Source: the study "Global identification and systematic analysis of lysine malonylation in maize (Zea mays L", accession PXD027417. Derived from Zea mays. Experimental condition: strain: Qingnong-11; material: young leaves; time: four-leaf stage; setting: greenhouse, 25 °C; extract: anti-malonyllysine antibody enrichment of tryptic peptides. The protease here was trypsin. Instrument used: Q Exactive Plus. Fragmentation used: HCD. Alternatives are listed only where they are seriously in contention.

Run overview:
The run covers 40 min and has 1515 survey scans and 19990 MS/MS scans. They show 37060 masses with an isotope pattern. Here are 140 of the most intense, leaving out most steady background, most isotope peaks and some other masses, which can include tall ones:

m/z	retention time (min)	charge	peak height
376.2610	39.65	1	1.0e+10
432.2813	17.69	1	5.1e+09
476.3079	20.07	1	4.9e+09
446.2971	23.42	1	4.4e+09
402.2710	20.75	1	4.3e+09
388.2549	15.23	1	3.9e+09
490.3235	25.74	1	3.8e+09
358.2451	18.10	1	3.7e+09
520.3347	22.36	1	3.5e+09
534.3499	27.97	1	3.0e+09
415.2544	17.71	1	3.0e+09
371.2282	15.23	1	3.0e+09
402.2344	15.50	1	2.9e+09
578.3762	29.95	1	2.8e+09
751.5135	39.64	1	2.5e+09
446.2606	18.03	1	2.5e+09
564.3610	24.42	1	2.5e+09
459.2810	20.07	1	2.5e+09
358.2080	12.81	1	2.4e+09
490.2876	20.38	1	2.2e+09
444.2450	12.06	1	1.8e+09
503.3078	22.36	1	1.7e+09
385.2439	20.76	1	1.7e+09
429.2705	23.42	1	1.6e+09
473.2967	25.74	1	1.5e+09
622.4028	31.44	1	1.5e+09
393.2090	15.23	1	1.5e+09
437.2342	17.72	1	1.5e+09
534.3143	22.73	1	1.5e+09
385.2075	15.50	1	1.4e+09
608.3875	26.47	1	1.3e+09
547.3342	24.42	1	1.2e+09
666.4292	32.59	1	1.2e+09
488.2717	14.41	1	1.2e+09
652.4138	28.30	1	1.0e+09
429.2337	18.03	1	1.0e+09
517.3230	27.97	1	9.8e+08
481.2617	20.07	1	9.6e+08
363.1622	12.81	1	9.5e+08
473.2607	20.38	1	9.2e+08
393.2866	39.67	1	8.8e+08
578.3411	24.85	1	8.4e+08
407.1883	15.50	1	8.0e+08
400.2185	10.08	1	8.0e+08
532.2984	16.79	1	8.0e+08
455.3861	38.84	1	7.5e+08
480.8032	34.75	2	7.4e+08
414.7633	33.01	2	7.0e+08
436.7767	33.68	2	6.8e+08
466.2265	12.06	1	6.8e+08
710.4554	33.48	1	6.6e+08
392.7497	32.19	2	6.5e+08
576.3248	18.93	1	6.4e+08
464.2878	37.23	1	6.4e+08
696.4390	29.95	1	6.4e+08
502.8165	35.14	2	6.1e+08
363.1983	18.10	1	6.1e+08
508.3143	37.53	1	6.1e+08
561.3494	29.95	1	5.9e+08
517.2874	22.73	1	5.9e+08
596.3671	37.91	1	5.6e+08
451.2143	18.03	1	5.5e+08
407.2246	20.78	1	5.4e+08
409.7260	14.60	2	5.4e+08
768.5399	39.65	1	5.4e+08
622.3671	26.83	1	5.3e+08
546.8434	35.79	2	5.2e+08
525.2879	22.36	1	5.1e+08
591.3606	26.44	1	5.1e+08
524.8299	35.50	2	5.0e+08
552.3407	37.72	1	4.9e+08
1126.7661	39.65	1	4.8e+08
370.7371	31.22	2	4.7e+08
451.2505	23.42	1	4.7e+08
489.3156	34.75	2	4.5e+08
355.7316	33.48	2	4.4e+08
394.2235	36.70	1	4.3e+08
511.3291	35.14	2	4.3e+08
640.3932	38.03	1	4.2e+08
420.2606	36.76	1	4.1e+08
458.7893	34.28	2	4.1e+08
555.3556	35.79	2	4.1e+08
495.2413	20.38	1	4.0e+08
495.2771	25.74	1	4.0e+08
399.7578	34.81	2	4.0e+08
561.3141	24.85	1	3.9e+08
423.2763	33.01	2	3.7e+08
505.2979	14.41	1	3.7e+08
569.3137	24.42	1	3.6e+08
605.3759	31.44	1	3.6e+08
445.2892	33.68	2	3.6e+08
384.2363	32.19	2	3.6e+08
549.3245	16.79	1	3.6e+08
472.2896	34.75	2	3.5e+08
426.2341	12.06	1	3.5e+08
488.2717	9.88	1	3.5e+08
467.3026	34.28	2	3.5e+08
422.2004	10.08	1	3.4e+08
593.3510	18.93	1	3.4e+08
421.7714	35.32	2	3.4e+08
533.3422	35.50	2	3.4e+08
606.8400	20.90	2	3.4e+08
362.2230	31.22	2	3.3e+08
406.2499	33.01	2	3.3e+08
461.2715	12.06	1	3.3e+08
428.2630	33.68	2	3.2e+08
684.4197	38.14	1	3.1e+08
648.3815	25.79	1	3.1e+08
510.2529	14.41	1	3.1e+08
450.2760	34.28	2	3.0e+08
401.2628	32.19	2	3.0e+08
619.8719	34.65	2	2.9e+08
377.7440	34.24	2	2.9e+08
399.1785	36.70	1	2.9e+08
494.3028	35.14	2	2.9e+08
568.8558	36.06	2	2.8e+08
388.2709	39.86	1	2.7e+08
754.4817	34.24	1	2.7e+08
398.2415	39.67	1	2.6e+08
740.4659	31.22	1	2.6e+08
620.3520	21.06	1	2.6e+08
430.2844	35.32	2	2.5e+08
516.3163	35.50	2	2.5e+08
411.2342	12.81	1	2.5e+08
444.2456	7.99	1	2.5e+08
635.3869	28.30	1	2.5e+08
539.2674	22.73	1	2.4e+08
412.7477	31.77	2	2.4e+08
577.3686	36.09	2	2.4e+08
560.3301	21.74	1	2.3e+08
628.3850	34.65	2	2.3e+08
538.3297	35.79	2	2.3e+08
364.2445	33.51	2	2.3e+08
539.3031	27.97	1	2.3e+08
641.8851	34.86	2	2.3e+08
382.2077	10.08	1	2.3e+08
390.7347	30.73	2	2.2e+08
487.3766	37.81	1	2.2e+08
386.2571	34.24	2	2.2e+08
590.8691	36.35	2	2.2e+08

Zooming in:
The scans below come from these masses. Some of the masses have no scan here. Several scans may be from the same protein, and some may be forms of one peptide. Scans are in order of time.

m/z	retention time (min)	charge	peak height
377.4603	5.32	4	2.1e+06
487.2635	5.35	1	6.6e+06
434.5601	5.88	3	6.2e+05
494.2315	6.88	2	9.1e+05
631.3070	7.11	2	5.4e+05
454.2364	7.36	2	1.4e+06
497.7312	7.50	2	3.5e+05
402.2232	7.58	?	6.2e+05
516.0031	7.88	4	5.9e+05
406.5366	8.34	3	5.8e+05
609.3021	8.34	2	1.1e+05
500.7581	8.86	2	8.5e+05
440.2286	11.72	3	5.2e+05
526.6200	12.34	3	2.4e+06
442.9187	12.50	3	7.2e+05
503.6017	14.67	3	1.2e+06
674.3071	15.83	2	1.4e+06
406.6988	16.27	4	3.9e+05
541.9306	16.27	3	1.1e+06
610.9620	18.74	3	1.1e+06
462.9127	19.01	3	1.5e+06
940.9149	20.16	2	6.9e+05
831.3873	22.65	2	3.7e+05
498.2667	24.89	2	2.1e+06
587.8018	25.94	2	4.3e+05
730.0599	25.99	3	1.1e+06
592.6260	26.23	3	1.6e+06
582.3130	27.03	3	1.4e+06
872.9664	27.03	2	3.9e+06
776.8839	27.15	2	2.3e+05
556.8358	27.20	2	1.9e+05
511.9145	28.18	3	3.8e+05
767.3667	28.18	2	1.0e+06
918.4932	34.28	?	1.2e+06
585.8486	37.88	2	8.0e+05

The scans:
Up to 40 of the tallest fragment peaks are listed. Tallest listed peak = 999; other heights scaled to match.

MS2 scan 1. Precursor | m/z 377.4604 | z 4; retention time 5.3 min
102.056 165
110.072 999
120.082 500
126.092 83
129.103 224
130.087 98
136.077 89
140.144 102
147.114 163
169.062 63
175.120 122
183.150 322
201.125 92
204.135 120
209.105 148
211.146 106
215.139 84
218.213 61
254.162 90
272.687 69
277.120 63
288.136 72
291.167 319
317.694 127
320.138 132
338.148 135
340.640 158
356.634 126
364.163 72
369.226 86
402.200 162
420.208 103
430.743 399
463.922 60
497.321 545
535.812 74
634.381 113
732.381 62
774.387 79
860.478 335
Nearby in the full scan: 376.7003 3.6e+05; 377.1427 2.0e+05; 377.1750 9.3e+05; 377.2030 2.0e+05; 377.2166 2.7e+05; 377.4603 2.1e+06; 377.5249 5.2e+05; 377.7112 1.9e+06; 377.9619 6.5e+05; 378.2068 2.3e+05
Potential peptides: {"VEAHPIPEHPRPK": 0.90}
Ion assignments: 102.056 = immonium E; 110.072 = immonium H; 129.103 = y1-H2O; 130.087 = y1-NH3; 147.114 = y1; 183.150 = int. PI-CO; 201.125 = a2; 209.105 = int. AH; 211.146 = int. PI; 254.162 = int. PR; 317.694 = y5++; 320.138 = int. EAH-H2O; 338.148 = int. EAH; 364.163 = int. PEH; 430.743 = y7++; 497.321 = y4; 535.812 = y9++; 634.381 = y5; 860.478 = y7

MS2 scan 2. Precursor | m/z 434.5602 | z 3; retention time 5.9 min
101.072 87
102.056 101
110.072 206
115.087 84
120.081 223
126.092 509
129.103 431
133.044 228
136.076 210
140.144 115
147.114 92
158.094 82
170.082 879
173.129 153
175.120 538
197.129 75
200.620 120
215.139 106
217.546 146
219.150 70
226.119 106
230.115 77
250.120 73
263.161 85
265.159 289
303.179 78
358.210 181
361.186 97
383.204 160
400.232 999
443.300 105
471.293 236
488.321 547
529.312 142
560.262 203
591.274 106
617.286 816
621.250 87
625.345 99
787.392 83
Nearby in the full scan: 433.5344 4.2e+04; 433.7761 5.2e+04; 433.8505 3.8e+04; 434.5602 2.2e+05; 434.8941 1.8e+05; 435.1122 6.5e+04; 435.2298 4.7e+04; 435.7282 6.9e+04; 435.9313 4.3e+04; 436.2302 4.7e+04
Potential peptides: {"KSAALK[Malonyl]GC[Carbamidomethyl]PQR": 0.99}
Ion assignments: 101.072 = immonium Q; 133.044 = immonium C(cam); 158.094 = y1-NH3; 175.120 = y1; 200.620 = y3++; 230.115 = int. SAA; 303.179 = y2; 358.210 = b4; 383.204 = y3-NH3; 400.232 = y3; 443.300 = a5; 471.293 = b5; 560.262 = y4; 617.286 = y5

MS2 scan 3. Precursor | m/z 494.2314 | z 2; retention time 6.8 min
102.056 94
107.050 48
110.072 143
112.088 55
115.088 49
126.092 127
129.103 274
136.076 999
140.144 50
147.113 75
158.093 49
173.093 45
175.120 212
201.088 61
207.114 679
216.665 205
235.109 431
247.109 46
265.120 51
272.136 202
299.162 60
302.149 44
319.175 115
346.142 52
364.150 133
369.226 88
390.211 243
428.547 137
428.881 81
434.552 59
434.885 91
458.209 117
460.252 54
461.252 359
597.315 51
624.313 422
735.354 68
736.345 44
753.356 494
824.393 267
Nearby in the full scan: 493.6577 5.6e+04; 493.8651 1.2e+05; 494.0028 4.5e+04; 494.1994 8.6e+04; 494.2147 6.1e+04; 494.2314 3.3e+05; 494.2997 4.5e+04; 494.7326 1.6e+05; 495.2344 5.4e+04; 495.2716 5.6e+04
Potential peptides: {"YAEYAASGR": 0.99}
Ion assignments: 102.056 = immonium E; 112.088 = immonium R-NH3; 136.076 = immonium Y; 158.093 = y1-NH3; 173.093 = int. AE-CO; 175.120 = y1; 201.088 = int. AE; 207.114 = a2; 235.109 = b2; 302.149 = y3-NH3; 319.175 = y3; 346.142 = b3-H2O; 364.150 = b3; 390.211 = y4; 461.252 = y5; 624.313 = y6; 753.356 = y7; 824.393 = y8

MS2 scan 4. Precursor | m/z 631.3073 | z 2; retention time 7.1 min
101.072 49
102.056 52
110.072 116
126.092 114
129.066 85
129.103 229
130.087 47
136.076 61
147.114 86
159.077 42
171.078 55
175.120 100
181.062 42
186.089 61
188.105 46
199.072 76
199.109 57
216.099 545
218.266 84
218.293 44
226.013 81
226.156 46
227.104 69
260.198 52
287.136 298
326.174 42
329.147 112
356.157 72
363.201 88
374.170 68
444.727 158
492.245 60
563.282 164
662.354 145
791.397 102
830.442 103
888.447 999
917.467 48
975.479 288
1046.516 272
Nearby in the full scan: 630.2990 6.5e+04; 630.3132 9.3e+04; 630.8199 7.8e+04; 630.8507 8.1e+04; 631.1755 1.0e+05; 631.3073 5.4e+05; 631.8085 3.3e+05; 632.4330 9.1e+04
Potential peptides: {"TNASPEVAESTR": 0.99}
Ion assignments: 102.056 = immonium E; 159.077 = int. AS; 175.120 = y1; 186.089 = int. NA; 188.105 = a2; 199.072 = b2-NH3; 199.109 = int. PE-CO; 216.099 = b2; 227.104 = int. PE; 287.136 = b3; 326.174 = int. PEV; 356.157 = b4-H2O; 363.201 = y3; 374.170 = b4; 444.727 = y8++; 492.245 = y4; 563.282 = y5; 662.354 = y6; 791.397 = y7; 888.447 = y8; 975.479 = y9; 1046.516 = y10

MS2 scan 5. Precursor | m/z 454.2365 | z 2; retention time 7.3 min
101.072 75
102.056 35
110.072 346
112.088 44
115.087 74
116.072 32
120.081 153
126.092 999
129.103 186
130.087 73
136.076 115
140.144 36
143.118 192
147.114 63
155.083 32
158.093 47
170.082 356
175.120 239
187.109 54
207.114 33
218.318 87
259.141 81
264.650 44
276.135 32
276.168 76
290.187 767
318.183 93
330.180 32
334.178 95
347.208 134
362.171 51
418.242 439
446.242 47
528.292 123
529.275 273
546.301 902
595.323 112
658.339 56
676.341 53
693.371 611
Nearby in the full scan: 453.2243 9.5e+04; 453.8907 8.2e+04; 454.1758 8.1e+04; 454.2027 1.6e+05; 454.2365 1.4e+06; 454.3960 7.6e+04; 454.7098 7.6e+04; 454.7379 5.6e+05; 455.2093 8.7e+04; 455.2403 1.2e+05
Potential peptides: {"K[Malonyl]FQAATR": 0.99}
Ion assignments: 101.072 = immonium Q; 112.088 = immonium R-NH3; 120.081 = immonium F; 158.093 = y1-NH3; 175.120 = y1; 187.109 = a1; 259.141 = y2-NH3; 264.650 = y5-H2O++; 276.135 = int. FQ; 276.168 = y2; 330.180 = y3-NH3; 334.178 = a2; 347.208 = y3; 362.171 = b2; 418.242 = y4; 528.292 = y5-H2O; 529.275 = y5-NH3; 546.301 = y5; 676.341 = y6-NH3; 693.371 = y6

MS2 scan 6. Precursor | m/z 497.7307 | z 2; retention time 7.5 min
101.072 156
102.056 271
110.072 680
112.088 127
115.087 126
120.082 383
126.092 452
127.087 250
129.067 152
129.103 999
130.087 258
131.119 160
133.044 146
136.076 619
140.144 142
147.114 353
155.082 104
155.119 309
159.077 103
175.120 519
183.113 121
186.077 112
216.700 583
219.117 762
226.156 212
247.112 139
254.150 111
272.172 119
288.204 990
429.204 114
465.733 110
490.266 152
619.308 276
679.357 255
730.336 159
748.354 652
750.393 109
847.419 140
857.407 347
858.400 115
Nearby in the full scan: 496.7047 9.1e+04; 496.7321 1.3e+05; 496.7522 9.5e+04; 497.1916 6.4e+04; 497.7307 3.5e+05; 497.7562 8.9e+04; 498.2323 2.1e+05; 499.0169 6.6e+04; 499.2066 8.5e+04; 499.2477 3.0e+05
Potential peptides: {"M[Oxidation]VEESDLR": 0.99}
Ion assignments: 102.056 = immonium E; 112.088 = immonium R-NH3; 175.120 = y1; 183.113 = b2-CH4SO; 219.117 = a2; 247.112 = b2; 288.204 = y2; 465.733 = precursor-CH4SO++; 490.266 = y4; 619.308 = y5; 730.336 = y6-H2O; 748.354 = y6; 847.419 = y7

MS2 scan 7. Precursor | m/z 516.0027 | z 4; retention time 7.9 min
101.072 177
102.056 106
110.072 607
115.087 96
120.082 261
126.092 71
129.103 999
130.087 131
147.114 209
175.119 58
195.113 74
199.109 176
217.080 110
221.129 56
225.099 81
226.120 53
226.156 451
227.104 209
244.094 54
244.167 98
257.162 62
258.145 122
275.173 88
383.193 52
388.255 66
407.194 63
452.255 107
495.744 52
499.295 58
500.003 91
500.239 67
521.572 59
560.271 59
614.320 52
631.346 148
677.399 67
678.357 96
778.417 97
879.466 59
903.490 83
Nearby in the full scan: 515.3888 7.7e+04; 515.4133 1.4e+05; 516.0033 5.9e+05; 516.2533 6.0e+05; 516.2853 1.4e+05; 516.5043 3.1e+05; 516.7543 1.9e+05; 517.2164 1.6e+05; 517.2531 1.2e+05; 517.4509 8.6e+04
Potential peptides: {"HSGRPGGM[Oxidation]KEETFDQLQK": 0.85}
Ion assignments: 101.072 = immonium Q; 102.056 = immonium E; 110.072 = immonium H; 120.082 = immonium F; 129.103 = y1-H2O; 130.087 = y1-NH3; 147.114 = y1; 225.099 = b2; 257.162 = y2-H2O; 258.145 = y2-NH3; 275.173 = y2; 388.255 = y3; 495.744 = y8-H2O++; 499.295 = y4-NH3; 500.003 = precursor-CH4SO++++; 560.271 = y9-H2O++; 614.320 = y5-NH3; 631.346 = y5; 778.417 = y6; 879.466 = y7

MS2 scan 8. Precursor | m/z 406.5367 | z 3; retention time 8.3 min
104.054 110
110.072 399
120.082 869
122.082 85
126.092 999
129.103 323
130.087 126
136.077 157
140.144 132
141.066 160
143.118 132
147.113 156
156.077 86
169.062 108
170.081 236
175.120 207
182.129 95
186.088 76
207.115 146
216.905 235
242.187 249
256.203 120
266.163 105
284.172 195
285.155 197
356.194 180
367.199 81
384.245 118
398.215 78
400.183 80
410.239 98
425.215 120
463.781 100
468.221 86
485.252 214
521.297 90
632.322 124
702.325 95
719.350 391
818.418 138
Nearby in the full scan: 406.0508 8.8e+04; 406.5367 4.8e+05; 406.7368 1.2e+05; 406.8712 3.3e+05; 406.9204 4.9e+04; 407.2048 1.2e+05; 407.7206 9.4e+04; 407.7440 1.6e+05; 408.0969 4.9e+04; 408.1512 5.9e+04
Potential peptides: {"ANK[Malonyl]VSFSNHK": 0.99}
Ion assignments: 110.072 = immonium H; 120.082 = immonium F; 129.103 = y1-H2O; 130.087 = y1-NH3; 147.113 = y1; 169.062 = b2-NH3; 186.088 = b2; 266.163 = y2-H2O; 284.172 = y2; 398.215 = y3; 400.183 = b3; 468.221 = y4-NH3; 485.252 = y4; 632.322 = y5; 702.325 = y6-NH3; 719.350 = y6; 818.418 = y7

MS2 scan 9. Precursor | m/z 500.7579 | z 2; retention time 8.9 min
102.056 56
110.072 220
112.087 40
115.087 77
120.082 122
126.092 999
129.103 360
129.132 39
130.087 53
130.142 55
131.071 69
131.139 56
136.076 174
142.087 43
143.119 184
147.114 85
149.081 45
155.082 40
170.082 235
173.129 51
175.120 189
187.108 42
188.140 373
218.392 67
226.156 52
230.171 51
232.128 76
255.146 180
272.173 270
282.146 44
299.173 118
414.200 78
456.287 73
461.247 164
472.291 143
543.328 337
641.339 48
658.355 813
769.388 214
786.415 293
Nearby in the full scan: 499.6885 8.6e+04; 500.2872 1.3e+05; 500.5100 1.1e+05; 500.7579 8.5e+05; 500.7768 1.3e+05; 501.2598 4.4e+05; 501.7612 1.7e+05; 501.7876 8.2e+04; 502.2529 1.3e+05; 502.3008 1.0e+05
Potential peptides: {"K[Malonyl]QDASIPR": 0.98}
Ion assignments: 112.087 = immonium R-NH3; 175.120 = y1; 187.108 = a1; 255.146 = y2-NH3; 272.173 = y2; 472.291 = y4; 543.328 = y5; 658.355 = y6; 769.388 = y7-NH3; 786.415 = y7

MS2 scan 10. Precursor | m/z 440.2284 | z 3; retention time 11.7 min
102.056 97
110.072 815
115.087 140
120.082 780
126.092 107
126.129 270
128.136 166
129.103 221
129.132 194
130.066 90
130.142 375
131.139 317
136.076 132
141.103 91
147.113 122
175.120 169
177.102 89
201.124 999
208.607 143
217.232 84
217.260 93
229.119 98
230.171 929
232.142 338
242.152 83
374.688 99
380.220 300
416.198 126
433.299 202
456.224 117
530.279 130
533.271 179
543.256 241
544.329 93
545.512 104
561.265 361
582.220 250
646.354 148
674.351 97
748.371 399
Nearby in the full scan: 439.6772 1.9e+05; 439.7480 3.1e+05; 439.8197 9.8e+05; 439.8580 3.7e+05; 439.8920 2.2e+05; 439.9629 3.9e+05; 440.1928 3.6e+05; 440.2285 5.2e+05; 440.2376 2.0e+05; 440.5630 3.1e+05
Potential peptides: {"DIAGLTPC[Carbamidomethyl]KESK": 0.85}
Ion assignments: 102.056 = immonium E; 129.103 = y1-H2O; 147.113 = y1; 201.124 = a2; 229.119 = b2; 242.152 = int. IAG; 374.688 = y6++; 748.371 = y6

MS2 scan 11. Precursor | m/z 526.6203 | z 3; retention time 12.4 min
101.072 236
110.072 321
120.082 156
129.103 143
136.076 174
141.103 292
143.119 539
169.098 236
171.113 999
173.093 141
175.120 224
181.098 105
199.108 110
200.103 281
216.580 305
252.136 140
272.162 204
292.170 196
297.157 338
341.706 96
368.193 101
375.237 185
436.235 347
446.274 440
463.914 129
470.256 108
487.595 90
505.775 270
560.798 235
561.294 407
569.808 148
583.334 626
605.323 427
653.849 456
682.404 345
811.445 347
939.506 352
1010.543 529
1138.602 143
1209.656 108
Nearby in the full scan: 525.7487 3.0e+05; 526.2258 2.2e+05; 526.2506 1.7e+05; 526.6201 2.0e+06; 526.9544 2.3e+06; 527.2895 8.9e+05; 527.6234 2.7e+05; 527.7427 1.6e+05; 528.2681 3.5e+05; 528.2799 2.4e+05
Potential peptides: {"VATPAQAQEVHASLR": 0.99}
Ion assignments: 101.072 = immonium Q; 110.072 = immonium H; 141.103 = int. PA-CO; 143.119 = a2; 169.098 = int. PA; 171.113 = b2; 173.093 = int. AT; 175.120 = y1; 181.098 = int. TP-H2O; 199.108 = int. TP; 200.103 = int. AQ; 272.162 = b3; 292.170 = y5++; 297.157 = int. PAQ; 341.706 = y6++; 368.193 = int. PAQA; 375.237 = y3; 436.235 = y12+++; 446.274 = y4; 470.256 = y8++; 505.775 = y9++; 560.798 = y10-H2O++; 561.294 = y10-NH3++; 569.808 = y10++; 583.334 = y5; 605.323 = y11++; 653.849 = y12++; 682.404 = y6; 811.445 = y7; 939.506 = y8; 1010.543 = y9; 1138.602 = y10

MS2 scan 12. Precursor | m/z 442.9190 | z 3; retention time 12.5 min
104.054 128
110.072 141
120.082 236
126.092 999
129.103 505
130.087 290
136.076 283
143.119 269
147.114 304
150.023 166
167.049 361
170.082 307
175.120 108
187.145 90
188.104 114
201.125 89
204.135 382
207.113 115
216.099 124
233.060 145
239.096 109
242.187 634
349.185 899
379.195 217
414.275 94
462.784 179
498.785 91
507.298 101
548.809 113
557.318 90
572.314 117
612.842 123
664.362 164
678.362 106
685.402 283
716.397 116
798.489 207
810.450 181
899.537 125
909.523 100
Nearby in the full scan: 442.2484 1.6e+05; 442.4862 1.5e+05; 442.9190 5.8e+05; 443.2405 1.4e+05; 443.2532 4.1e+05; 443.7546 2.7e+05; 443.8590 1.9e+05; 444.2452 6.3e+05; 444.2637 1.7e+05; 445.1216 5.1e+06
Potential peptides: {"K[Malonyl]VNTLIRPDGK": 0.99}
Ion assignments: 129.103 = y1-H2O; 130.087 = y1-NH3; 147.114 = y1; 204.135 = y2; 498.785 = y9-NH3++; 507.298 = y9++; 572.314 = y5; 685.402 = y6; 798.489 = y7; 899.537 = y8

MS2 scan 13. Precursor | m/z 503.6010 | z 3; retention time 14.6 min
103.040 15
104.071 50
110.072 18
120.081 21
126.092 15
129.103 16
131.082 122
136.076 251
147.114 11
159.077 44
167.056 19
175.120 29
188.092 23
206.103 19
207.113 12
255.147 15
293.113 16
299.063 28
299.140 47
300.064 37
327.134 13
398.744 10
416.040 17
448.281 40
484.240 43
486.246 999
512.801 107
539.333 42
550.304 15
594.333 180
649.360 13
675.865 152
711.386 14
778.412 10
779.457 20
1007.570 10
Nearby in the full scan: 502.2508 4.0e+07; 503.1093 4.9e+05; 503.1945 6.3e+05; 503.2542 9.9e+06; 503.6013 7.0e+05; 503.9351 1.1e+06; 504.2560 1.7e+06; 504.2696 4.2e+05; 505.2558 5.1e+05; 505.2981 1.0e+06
Potential peptides: {"SAYYEVTRPVAPR": 0.99}
Ion assignments: 131.082 = a2; 136.076 = immonium Y; 159.077 = b2; 175.120 = y1; 255.147 = y2-NH3; 293.113 = int. YE; 299.140 = int. YY-CO; 327.134 = int. YY; 398.744 = y7++; 448.281 = y8++; 512.801 = y9++; 539.333 = y5; 594.333 = y10++; 675.865 = y11++; 711.386 = y12++; 779.457 = y7-NH3; 1007.570 = y9-NH3

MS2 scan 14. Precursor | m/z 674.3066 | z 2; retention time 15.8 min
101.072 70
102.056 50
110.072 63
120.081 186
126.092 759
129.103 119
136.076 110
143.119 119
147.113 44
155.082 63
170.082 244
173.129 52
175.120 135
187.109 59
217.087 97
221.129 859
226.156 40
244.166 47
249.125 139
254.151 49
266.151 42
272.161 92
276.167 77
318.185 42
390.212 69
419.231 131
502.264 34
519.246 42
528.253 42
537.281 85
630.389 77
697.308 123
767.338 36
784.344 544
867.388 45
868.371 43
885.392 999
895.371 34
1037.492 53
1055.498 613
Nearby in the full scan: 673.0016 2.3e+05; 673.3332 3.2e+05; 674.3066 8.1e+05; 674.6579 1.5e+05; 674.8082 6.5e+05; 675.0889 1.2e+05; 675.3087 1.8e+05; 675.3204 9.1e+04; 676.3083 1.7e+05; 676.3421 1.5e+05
Potential peptides: {"TFK[Malonyl]TSC[Carbamidomethyl]FNTR": 0.99}
Ion assignments: 120.081 = immonium F; 175.120 = y1; 221.129 = a2; 249.125 = b2; 276.167 = y2; 390.212 = y3; 537.281 = y4; 697.308 = y5; 784.344 = y6; 867.388 = y7-H2O; 868.371 = y7-NH3; 885.392 = y7

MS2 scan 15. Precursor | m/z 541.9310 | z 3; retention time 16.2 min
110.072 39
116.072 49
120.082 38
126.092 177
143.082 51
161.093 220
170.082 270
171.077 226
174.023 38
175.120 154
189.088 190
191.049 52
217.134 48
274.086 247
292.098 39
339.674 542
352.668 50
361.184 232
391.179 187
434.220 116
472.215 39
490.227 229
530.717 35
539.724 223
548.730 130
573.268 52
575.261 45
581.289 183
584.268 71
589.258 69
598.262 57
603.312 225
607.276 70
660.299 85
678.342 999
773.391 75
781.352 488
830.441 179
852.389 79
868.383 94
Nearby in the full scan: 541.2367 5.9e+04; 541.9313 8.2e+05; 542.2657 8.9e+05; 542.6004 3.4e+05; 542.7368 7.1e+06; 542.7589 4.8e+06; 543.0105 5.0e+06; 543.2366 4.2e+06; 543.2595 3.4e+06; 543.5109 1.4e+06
Potential peptides: {"AHHFNPFISPDGER": 0.90}
Ion assignments: 110.072 = immonium H; 120.082 = immonium F; 175.120 = y1; 352.668 = b6++; 361.184 = y3; 573.268 = y5; 607.276 = b5; 660.299 = y6

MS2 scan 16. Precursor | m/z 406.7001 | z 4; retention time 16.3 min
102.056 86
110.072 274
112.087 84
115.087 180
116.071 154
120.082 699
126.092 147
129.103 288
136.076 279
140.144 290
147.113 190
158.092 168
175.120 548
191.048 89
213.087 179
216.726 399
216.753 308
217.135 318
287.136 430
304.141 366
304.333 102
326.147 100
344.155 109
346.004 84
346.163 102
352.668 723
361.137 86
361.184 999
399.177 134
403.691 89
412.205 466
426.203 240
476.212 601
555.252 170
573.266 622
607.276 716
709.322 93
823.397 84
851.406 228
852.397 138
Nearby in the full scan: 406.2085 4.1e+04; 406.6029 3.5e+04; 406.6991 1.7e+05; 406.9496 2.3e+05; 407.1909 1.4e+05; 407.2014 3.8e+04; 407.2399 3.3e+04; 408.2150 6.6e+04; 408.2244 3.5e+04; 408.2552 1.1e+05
Same neutral mass as scan 15, at another charge and at about the same time. The peaks in common include scan 15's b5, b6++, y1, y3 and y5.
Potential peptides: {"AHHFNPFISPDGER": 0.99}
Ion assignments: 102.056 = immonium E; 110.072 = immonium H; 112.087 = immonium R-NH3; 120.082 = immonium F; 158.092 = y1-NH3; 175.120 = y1; 213.087 = int. PD; 287.136 = y5++; 304.141 = b5++; 344.155 = y3-NH3; 346.163 = b3; 352.668 = b6++; 361.184 = y3; 399.177 = int. HFN; 426.203 = b7++; 476.212 = y4; 555.252 = y5-H2O; 573.266 = y5; 607.276 = b5; 823.397 = a7; 851.406 = b7; 852.397 = b7 M+1

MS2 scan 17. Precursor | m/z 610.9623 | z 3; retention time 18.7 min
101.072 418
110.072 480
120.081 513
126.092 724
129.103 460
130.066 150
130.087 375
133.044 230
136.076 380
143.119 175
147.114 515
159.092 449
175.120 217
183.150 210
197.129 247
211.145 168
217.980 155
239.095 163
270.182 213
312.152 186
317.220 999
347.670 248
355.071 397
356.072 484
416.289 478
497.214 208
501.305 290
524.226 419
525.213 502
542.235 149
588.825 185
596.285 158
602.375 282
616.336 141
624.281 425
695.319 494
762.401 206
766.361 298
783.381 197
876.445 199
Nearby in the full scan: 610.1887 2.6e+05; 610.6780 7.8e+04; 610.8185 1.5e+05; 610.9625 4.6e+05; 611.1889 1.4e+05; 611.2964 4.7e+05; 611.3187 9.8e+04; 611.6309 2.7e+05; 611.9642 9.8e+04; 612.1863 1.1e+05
Potential peptides: {"QEFHVAAQNC[Carbamidomethyl]WVK[Malonyl]K": 0.60}
Ion assignments: 101.072 = a1; 110.072 = immonium H; 120.081 = immonium F; 129.103 = y1-H2O; 130.087 = y1-NH3; 133.044 = immonium C(cam); 147.114 = y1; 159.092 = immonium W; 312.152 = b5-H2O++; 347.670 = b6-H2O++; 524.226 = b4-H2O; 525.213 = b4-NH3; 542.235 = b4; 624.281 = b5-NH3; 695.319 = b6-NH3; 766.361 = b7-NH3; 783.381 = b7

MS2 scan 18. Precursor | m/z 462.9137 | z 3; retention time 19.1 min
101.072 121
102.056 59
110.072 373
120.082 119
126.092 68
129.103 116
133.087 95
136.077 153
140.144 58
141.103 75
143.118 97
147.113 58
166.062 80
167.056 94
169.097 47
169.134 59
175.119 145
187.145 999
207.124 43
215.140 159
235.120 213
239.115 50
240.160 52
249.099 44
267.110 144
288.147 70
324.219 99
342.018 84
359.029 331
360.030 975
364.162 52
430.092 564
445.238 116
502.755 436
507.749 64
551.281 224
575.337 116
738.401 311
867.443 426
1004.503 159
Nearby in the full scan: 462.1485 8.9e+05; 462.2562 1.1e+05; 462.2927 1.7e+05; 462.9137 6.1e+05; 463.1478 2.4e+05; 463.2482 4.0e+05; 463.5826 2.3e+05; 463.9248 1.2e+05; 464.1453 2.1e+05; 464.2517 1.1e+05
Potential peptides: {"TLAPHEYIGMVR": 0.99}
Ion assignments: 102.056 = immonium E; 110.072 = immonium H; 136.077 = immonium Y; 141.103 = int. AP-CO; 169.097 = int. AP; 175.119 = y1; 187.145 = a2; 207.124 = int. PH-CO; 215.140 = b2; 235.120 = int. PH; 239.115 = int. HE-CO; 249.099 = int. HE-H2O; 267.110 = int. HE; 364.162 = int. PHE; 502.755 = y8++; 551.281 = y9++; 575.337 = y5; 738.401 = y6; 867.443 = y7; 1004.503 = y8

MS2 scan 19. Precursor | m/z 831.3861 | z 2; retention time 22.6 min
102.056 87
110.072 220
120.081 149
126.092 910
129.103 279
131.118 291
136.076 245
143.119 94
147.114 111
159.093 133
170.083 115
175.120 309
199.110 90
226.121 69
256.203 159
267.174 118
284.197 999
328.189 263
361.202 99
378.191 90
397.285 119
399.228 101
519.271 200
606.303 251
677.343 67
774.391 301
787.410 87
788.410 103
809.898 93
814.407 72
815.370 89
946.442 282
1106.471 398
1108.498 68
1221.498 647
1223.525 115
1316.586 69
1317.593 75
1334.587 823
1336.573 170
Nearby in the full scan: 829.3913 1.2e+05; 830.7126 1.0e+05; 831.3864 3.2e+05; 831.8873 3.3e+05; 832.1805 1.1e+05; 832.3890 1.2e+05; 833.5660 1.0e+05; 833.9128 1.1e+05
Potential peptides: {"LK[Malonyl]LDC[Carbamidomethyl]DGPASGTWR": 0.99}
Ion assignments: 159.093 = immonium W; 175.120 = y1; 226.121 = int. GPA; 328.189 = b2; 361.202 = y2; 519.271 = y4; 606.303 = y5; 677.343 = y6; 774.391 = y7; 946.442 = y9; 1106.471 = y10; 1221.498 = y11; 1316.586 = y12-H2O; 1317.593 = y12-H2O M+1; 1334.587 = y12

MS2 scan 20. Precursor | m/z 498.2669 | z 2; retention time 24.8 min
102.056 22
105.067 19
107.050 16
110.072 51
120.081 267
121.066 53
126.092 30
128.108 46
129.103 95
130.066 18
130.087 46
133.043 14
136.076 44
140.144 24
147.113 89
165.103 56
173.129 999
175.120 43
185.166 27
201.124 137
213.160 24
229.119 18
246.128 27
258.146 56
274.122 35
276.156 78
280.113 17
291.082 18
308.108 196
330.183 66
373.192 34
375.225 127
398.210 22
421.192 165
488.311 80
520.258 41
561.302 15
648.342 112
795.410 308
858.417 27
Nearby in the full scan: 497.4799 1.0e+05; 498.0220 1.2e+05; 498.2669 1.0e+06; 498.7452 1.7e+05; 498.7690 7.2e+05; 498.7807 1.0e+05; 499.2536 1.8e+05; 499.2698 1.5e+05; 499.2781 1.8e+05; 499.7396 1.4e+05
Potential peptides: {"SIFC[Carbamidomethyl]IVEK": 0.99}
Ion assignments: 102.056 = immonium E; 120.081 = immonium F; 129.103 = y1-H2O; 130.087 = y1-NH3; 133.043 = immonium C(cam); 147.113 = y1; 173.129 = a2; 185.166 = int. IV-CO; 201.124 = b2; 213.160 = int. IV; 229.119 = int. VE; 246.128 = int. C[Carbamidomethyl]I-CO; 258.146 = y2-H2O; 274.122 = int. C[Carbamidomethyl]I; 276.156 = y2; 280.113 = int. FC[Carbamidomethyl]-CO; 308.108 = int. FC[Carbamidomethyl]; 330.183 = b3-H2O; 373.192 = int. C[Carbamidomethyl]IV; 375.225 = y3; 398.210 = y6++; 421.192 = int. IFC[Carbamidomethyl]; 488.311 = y4; 520.258 = int. FC[Carbamidomethyl]IV; 648.342 = y5; 795.410 = y6

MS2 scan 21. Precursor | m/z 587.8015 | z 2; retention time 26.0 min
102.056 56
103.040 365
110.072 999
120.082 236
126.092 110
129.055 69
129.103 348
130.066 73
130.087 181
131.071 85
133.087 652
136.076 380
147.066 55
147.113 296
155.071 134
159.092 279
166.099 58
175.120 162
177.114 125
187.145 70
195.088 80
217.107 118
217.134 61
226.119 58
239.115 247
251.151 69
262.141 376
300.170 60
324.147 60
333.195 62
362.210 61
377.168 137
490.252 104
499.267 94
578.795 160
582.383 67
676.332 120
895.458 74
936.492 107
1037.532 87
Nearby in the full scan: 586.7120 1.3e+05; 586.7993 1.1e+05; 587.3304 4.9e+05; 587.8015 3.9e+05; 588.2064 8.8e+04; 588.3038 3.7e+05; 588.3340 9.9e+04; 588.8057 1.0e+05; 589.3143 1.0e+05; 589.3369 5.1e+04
Potential peptides: {"HTFLWLDDK": 0.99}
Ion assignments: 110.072 = immonium H; 120.082 = immonium F; 129.103 = y1-H2O; 130.087 = y1-NH3; 147.113 = y1; 159.092 = immonium W; 239.115 = b2; 262.141 = y2; 300.170 = int. LW; 362.210 = int. TFL; 377.168 = y3; 490.252 = y4; 499.267 = b4; 578.795 = precursor-H2O++; 676.332 = y5; 936.492 = y7; 1037.532 = y8

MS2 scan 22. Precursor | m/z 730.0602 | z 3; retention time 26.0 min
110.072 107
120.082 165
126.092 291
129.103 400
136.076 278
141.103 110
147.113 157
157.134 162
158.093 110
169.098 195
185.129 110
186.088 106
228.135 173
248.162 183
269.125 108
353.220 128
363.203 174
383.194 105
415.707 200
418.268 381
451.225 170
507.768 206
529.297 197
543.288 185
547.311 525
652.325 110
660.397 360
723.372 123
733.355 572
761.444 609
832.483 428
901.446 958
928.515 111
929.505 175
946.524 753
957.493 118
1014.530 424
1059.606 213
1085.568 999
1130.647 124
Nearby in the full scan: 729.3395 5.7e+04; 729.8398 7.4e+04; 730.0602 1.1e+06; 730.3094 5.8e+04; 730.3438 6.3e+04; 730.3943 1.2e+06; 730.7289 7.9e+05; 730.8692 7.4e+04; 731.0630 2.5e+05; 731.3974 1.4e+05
Potential peptides: {"KYAPDSAPALAINATIEK[Malonyl]TK": 0.70, "KYAPDSAPALAINATIEKTK[Malonyl]": 0.20}
Positional isomers that this scan does not fully resolve.
Ion assignments (best match): 129.103 = y1-H2O; 136.076 = immonium Y; 141.103 = int. AP-CO; 147.113 = y1; 157.134 = int. AL-CO; 158.093 = int. NA-CO; 169.098 = int. AP; 185.129 = int. AL; 186.088 = int. NA; 228.135 = int. IN; 248.162 = y2; 353.220 = int. APAL; 363.203 = b3; 415.707 = b8++; 451.225 = b9++; 507.768 = b10++; 543.288 = b11++; 733.355 = b7; 901.446 = b9; 1014.530 = b10; 1085.568 = b11

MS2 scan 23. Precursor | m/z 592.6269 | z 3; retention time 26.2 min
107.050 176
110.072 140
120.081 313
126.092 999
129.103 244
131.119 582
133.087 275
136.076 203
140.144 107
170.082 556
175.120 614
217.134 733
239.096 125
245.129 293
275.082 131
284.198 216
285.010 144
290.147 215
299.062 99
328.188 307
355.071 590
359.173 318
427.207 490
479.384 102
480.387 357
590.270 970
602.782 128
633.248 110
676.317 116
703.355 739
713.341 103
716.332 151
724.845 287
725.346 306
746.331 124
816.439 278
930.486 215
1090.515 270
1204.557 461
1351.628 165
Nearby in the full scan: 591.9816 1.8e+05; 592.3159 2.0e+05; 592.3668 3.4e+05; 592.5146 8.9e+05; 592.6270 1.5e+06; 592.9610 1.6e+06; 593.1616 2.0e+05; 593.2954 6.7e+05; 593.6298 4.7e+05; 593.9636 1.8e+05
Potential peptides: {"LK[Malonyl]PFNC[Carbamidomethyl]NLLYHDR": 0.99}
Ion assignments: 110.072 = immonium H; 120.081 = immonium F; 136.076 = immonium Y; 175.120 = y1; 217.134 = int. PF-CO; 245.129 = int. PF; 275.082 = int. NC[Carbamidomethyl]; 290.147 = y2; 328.188 = b2; 359.173 = int. PFN; 427.207 = y3; 590.270 = y4; 602.782 = y9++; 633.248 = int. PFNC[Carbamidomethyl]N; 676.317 = y10++; 703.355 = y5; 716.332 = y11-NH3++; 724.845 = y11++; 725.346 = y11++ M+1; 746.331 = int. PFNC[Carbamidomethyl]NL; 816.439 = y6; 930.486 = y7; 1090.515 = y8; 1204.557 = y9; 1351.628 = y10

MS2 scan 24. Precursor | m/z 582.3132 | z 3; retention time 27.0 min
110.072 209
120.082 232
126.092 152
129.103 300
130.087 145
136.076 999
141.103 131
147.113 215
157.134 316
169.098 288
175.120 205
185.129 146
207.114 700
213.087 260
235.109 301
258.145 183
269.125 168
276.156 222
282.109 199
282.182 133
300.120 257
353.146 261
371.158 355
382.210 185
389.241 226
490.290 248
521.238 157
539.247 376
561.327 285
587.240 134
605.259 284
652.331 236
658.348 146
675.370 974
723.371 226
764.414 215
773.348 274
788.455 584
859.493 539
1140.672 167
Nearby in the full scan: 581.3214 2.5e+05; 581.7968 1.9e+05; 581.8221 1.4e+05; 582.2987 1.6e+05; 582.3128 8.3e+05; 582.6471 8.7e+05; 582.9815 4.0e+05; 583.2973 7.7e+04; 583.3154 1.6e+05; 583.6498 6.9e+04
Potential peptides: {"YAPDSAPALAINATIEK": 0.99}
Ion assignments: 129.103 = y1-H2O; 130.087 = y1-NH3; 136.076 = immonium Y; 141.103 = int. AP-CO; 147.113 = y1; 157.134 = int. AL-CO; 169.098 = int. AP; 185.129 = int. AL; 207.114 = a2; 213.087 = int. PD; 235.109 = b2; 258.145 = y2-H2O; 276.156 = y2; 282.109 = int. PDS-H2O; 282.182 = int. PAL; 300.120 = int. PDS; 371.158 = int. APDS; 389.241 = y3; 490.290 = y4; 539.247 = int. PDSAPA; 561.327 = y5; 605.259 = b6; 658.348 = y6-NH3; 675.370 = y6; 773.348 = b8; 788.455 = y7; 859.493 = y8; 1140.672 = y11

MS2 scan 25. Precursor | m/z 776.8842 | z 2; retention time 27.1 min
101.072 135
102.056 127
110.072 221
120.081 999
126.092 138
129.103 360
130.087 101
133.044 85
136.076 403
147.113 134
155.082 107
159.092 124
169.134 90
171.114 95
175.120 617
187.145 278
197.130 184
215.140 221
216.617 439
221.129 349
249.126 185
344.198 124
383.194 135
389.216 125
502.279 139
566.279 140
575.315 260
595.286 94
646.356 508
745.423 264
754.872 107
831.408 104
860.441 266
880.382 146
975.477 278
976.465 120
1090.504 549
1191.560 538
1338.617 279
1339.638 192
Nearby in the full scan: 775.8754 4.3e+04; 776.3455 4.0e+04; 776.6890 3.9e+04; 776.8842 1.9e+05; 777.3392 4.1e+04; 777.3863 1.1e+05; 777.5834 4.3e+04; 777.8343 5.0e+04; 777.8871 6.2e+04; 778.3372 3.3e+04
Potential peptides: {"LTFTDDDVASVVDR": 0.99}
Ion assignments: 120.081 = immonium F; 171.114 = int. VA; 175.120 = y1; 187.145 = a2; 197.130 = b2-H2O; 215.140 = b2; 221.129 = int. TF-CO; 249.126 = int. TF; 344.198 = b3-H2O; 389.216 = y3; 575.315 = y5; 646.356 = y6; 745.423 = y7; 860.441 = y8; 975.477 = y9; 976.465 = y9 M+1; 1090.504 = y10; 1191.560 = y11; 1338.617 = y12; 1339.638 = y12 M+1

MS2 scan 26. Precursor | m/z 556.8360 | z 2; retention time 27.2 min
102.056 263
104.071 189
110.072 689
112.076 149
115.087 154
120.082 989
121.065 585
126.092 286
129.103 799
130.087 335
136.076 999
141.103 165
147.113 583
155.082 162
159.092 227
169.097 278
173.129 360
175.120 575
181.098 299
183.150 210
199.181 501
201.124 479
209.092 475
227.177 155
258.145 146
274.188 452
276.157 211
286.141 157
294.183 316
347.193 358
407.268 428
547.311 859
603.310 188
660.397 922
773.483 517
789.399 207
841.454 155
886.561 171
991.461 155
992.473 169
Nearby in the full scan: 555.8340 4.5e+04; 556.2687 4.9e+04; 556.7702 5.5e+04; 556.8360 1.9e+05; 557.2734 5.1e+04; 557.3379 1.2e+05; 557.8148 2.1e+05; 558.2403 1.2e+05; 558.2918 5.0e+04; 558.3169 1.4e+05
Potential peptides: {"EPIIISIAEK": 0.99}
Ion assignments: 102.056 = a1; 129.103 = y1-H2O; 130.087 = y1-NH3; 147.113 = y1; 209.092 = b2-H2O; 258.145 = y2-H2O; 276.157 = y2; 347.193 = y3; 547.311 = y5; 660.397 = y6; 773.483 = y7; 886.561 = y8

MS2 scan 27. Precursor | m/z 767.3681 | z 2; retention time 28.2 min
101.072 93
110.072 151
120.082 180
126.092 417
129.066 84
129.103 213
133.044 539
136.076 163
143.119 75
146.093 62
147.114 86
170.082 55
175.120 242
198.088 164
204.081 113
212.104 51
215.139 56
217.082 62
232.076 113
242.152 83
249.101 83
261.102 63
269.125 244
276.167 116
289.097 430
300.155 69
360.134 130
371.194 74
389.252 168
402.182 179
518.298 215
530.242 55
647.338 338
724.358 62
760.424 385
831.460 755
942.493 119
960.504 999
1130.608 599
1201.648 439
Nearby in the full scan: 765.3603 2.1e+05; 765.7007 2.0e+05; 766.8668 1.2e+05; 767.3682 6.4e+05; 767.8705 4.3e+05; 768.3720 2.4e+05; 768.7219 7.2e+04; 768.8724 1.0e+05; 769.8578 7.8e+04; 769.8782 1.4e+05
Potential peptides: {"GAC[Carbamidomethyl]AK[Malonyl]EALEELTR": 0.99}
Ion assignments: 101.072 = a2; 129.066 = b2; 133.044 = immonium C(cam); 175.120 = y1; 204.081 = int. AC[Carbamidomethyl]-CO; 215.139 = int. LT; 232.076 = int. AC[Carbamidomethyl]; 261.102 = a3; 276.167 = y2; 289.097 = b3; 360.134 = b4; 389.252 = y3; 518.298 = y4; 647.338 = y5; 760.424 = y6; 831.460 = y7; 942.493 = y8-H2O; 960.504 = y8

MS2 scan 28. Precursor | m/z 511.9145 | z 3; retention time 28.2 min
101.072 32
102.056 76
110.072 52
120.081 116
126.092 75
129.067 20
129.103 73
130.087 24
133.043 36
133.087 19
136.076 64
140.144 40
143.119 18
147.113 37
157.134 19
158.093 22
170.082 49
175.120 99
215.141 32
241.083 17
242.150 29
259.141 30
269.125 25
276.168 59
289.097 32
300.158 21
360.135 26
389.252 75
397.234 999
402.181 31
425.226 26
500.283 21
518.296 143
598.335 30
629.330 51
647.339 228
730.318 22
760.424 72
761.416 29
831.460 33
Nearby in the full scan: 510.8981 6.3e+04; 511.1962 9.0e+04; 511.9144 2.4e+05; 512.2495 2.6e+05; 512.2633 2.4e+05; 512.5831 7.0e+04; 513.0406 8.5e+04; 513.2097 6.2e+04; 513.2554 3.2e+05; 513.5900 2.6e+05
The same neutral mass as scan 27, at another charge and at about the same time. Recurring here: that scan's b4, y1, y2, y3, y4, y5, y6 and y7.
Potential peptides: {"GAC[Carbamidomethyl]AK[Malonyl]EALEELTR": 0.99}
Ion assignments: 101.072 = a2; 102.056 = immonium E; 129.067 = b2; 133.043 = immonium C(cam); 158.093 = y1-NH3; 175.120 = y1; 259.141 = y2-NH3; 276.168 = y2; 289.097 = b3; 360.135 = b4; 389.252 = y3; 500.283 = y4-H2O; 518.296 = y4; 629.330 = y5-H2O; 647.339 = y5; 760.424 = y6; 761.416 = y6 M+1; 831.460 = y7

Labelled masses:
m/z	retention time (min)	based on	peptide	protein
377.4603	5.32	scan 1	VEAHPIPEHPRPK	Geranylgeranyl diphosphate reductase, chloroplastic (B6TDR5)
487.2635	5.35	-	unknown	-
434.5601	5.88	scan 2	KSAALK[Malonyl]GC[Carbamidomethyl]PQR	rps12-A
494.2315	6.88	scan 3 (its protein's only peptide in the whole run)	YAEYAASGR	Chloroplast stem-loop binding protein of 41 kDa a chloroplastic (A0A1R3QF47) (rests on one peptide)
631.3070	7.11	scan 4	TNASPEVAESTR	Triosephosphate isomerase, cytosolic (P12863)
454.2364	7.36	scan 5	K[Malonyl]FQAATR	Geranylgeranyl diphosphate reductase, chloroplastic (B6TDR5)
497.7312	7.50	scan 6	M[Oxidation]VEESDLR	Geranylgeranyl diphosphate reductase, chloroplastic (B6TDR5)
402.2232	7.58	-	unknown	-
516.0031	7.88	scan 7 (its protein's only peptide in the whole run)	HSGRPGGM[Oxidation]KEETFDQLQK	Large ribosomal subunit protein uL13c (B4FAZ7) (rests on one peptide)
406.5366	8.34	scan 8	ANK[Malonyl]VSFSNHK	Large ribosomal subunit protein bL28c (A0A1D6LYR8)
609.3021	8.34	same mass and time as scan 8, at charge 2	ANK[Malonyl]VSFSNHK	Large ribosomal subunit protein bL28c (A0A1D6LYR8)
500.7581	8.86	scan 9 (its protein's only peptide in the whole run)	K[Malonyl]QDASIPR	Aluminum induced protein with YGL and LRDR motifs (A0A1D6L3U5) (rests on one peptide)
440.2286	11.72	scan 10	DIAGLTPC[Carbamidomethyl]KESK	Photosystem I reaction center subunit III (A0A096RAV0)
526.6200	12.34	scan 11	VATPAQAQEVHASLR	Triosephosphate isomerase, cytosolic (P12863)
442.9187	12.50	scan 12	K[Malonyl]VNTLIRPDGK	60S ribosomal protein L23a (B6TN30)
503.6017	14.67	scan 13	SAYYEVTRPVAPR	Protein TolB (A0A3L6EM58)
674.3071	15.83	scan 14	TFK[Malonyl]TSC[Carbamidomethyl]FNTR	Protein TOC75-3 chloroplastic (A0A1D6PDR8)
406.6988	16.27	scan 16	AHHFNPFISPDGER	Protein TolB (A0A3L6EM58)
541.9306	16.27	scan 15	AHHFNPFISPDGER	Protein TolB (A0A3L6EM58)
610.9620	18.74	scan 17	QEFHVAAQNC[Carbamidomethyl]WVK[Malonyl]K (uncertain)	Triosephosphate isomerase, cytosolic (P12863), if the peptide is right
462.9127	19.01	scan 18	TLAPHEYIGMVR	Geranylgeranyl diphosphate reductase, chloroplastic (B6TDR5)
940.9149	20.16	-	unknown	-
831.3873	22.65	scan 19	LK[Malonyl]LDC[Carbamidomethyl]DGPASGTWR	acc1b
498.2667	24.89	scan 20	SIFC[Carbamidomethyl]IVEK	Co-chaperone protein p23 (A0A317Y9Y6)
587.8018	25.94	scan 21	HTFLWLDDK	acc1b
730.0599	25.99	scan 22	KYAPDSAPALAINATIEK[Malonyl]TK (site uncertain)	Photosystem I reaction center subunit III (A0A096RAV0)
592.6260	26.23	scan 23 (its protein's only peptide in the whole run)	LK[Malonyl]PFNC[Carbamidomethyl]NLLYHDR	Formate dehydrogenase2 (A0A1D6L0I3) (rests on one peptide)
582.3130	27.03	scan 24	YAPDSAPALAINATIEK	Photosystem I reaction center subunit III (A0A096RAV0)
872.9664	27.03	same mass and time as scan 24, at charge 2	YAPDSAPALAINATIEK	Photosystem I reaction center subunit III (A0A096RAV0)
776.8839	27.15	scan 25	LTFTDDDVASVVDR	Protein TolB (A0A3L6EM58)
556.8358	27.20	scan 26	EPIIISIAEK	Aldose reductase (B6TRN5)
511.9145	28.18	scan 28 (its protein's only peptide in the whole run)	GAC[Carbamidomethyl]AK[Malonyl]EALEELTR	PEX19-1 (rests on one peptide)
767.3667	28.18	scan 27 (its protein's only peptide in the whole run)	GAC[Carbamidomethyl]AK[Malonyl]EALEELTR	PEX19-1 (rests on one peptide)
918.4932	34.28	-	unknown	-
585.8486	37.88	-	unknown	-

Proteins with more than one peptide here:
- Scans 1, 5, 6 and 18: 4 peptides of Geranylgeranyl diphosphate reductase, chloroplastic (LOC100283007, B6TDR5). These scans cover residues 124-135, 279-285, 300-312 and 360-367 of its 457 residues.
- Scans 4 and 11: 2 peptides of Triosephosphate isomerase, cytosolic (P12863). These scans cover residues 176-190 and 195-206 of its 253 residues. Scan 17 may belong here too.
- Scans 10, 22 and 24: 3 peptides of Photosystem I reaction center subunit III (LOC103625835, A0A096RAV0). These scans cover residues 74-85 and 104-123 of its 232 residues.
- Scans 13, 15, 16 and 25: 3 peptides of Protein TolB (tolB_1, A0A3L6EM58). These scans cover residues 265-278 and 329-355 of its 690 residues.
- Scans 19 and 21: 2 peptides of Acetyl-coenzyme A carboxylase ACC1B (acc1b, Q7XYR3). These scans cover residues 1308-1316 and 1500-1513 of its 2325 residues.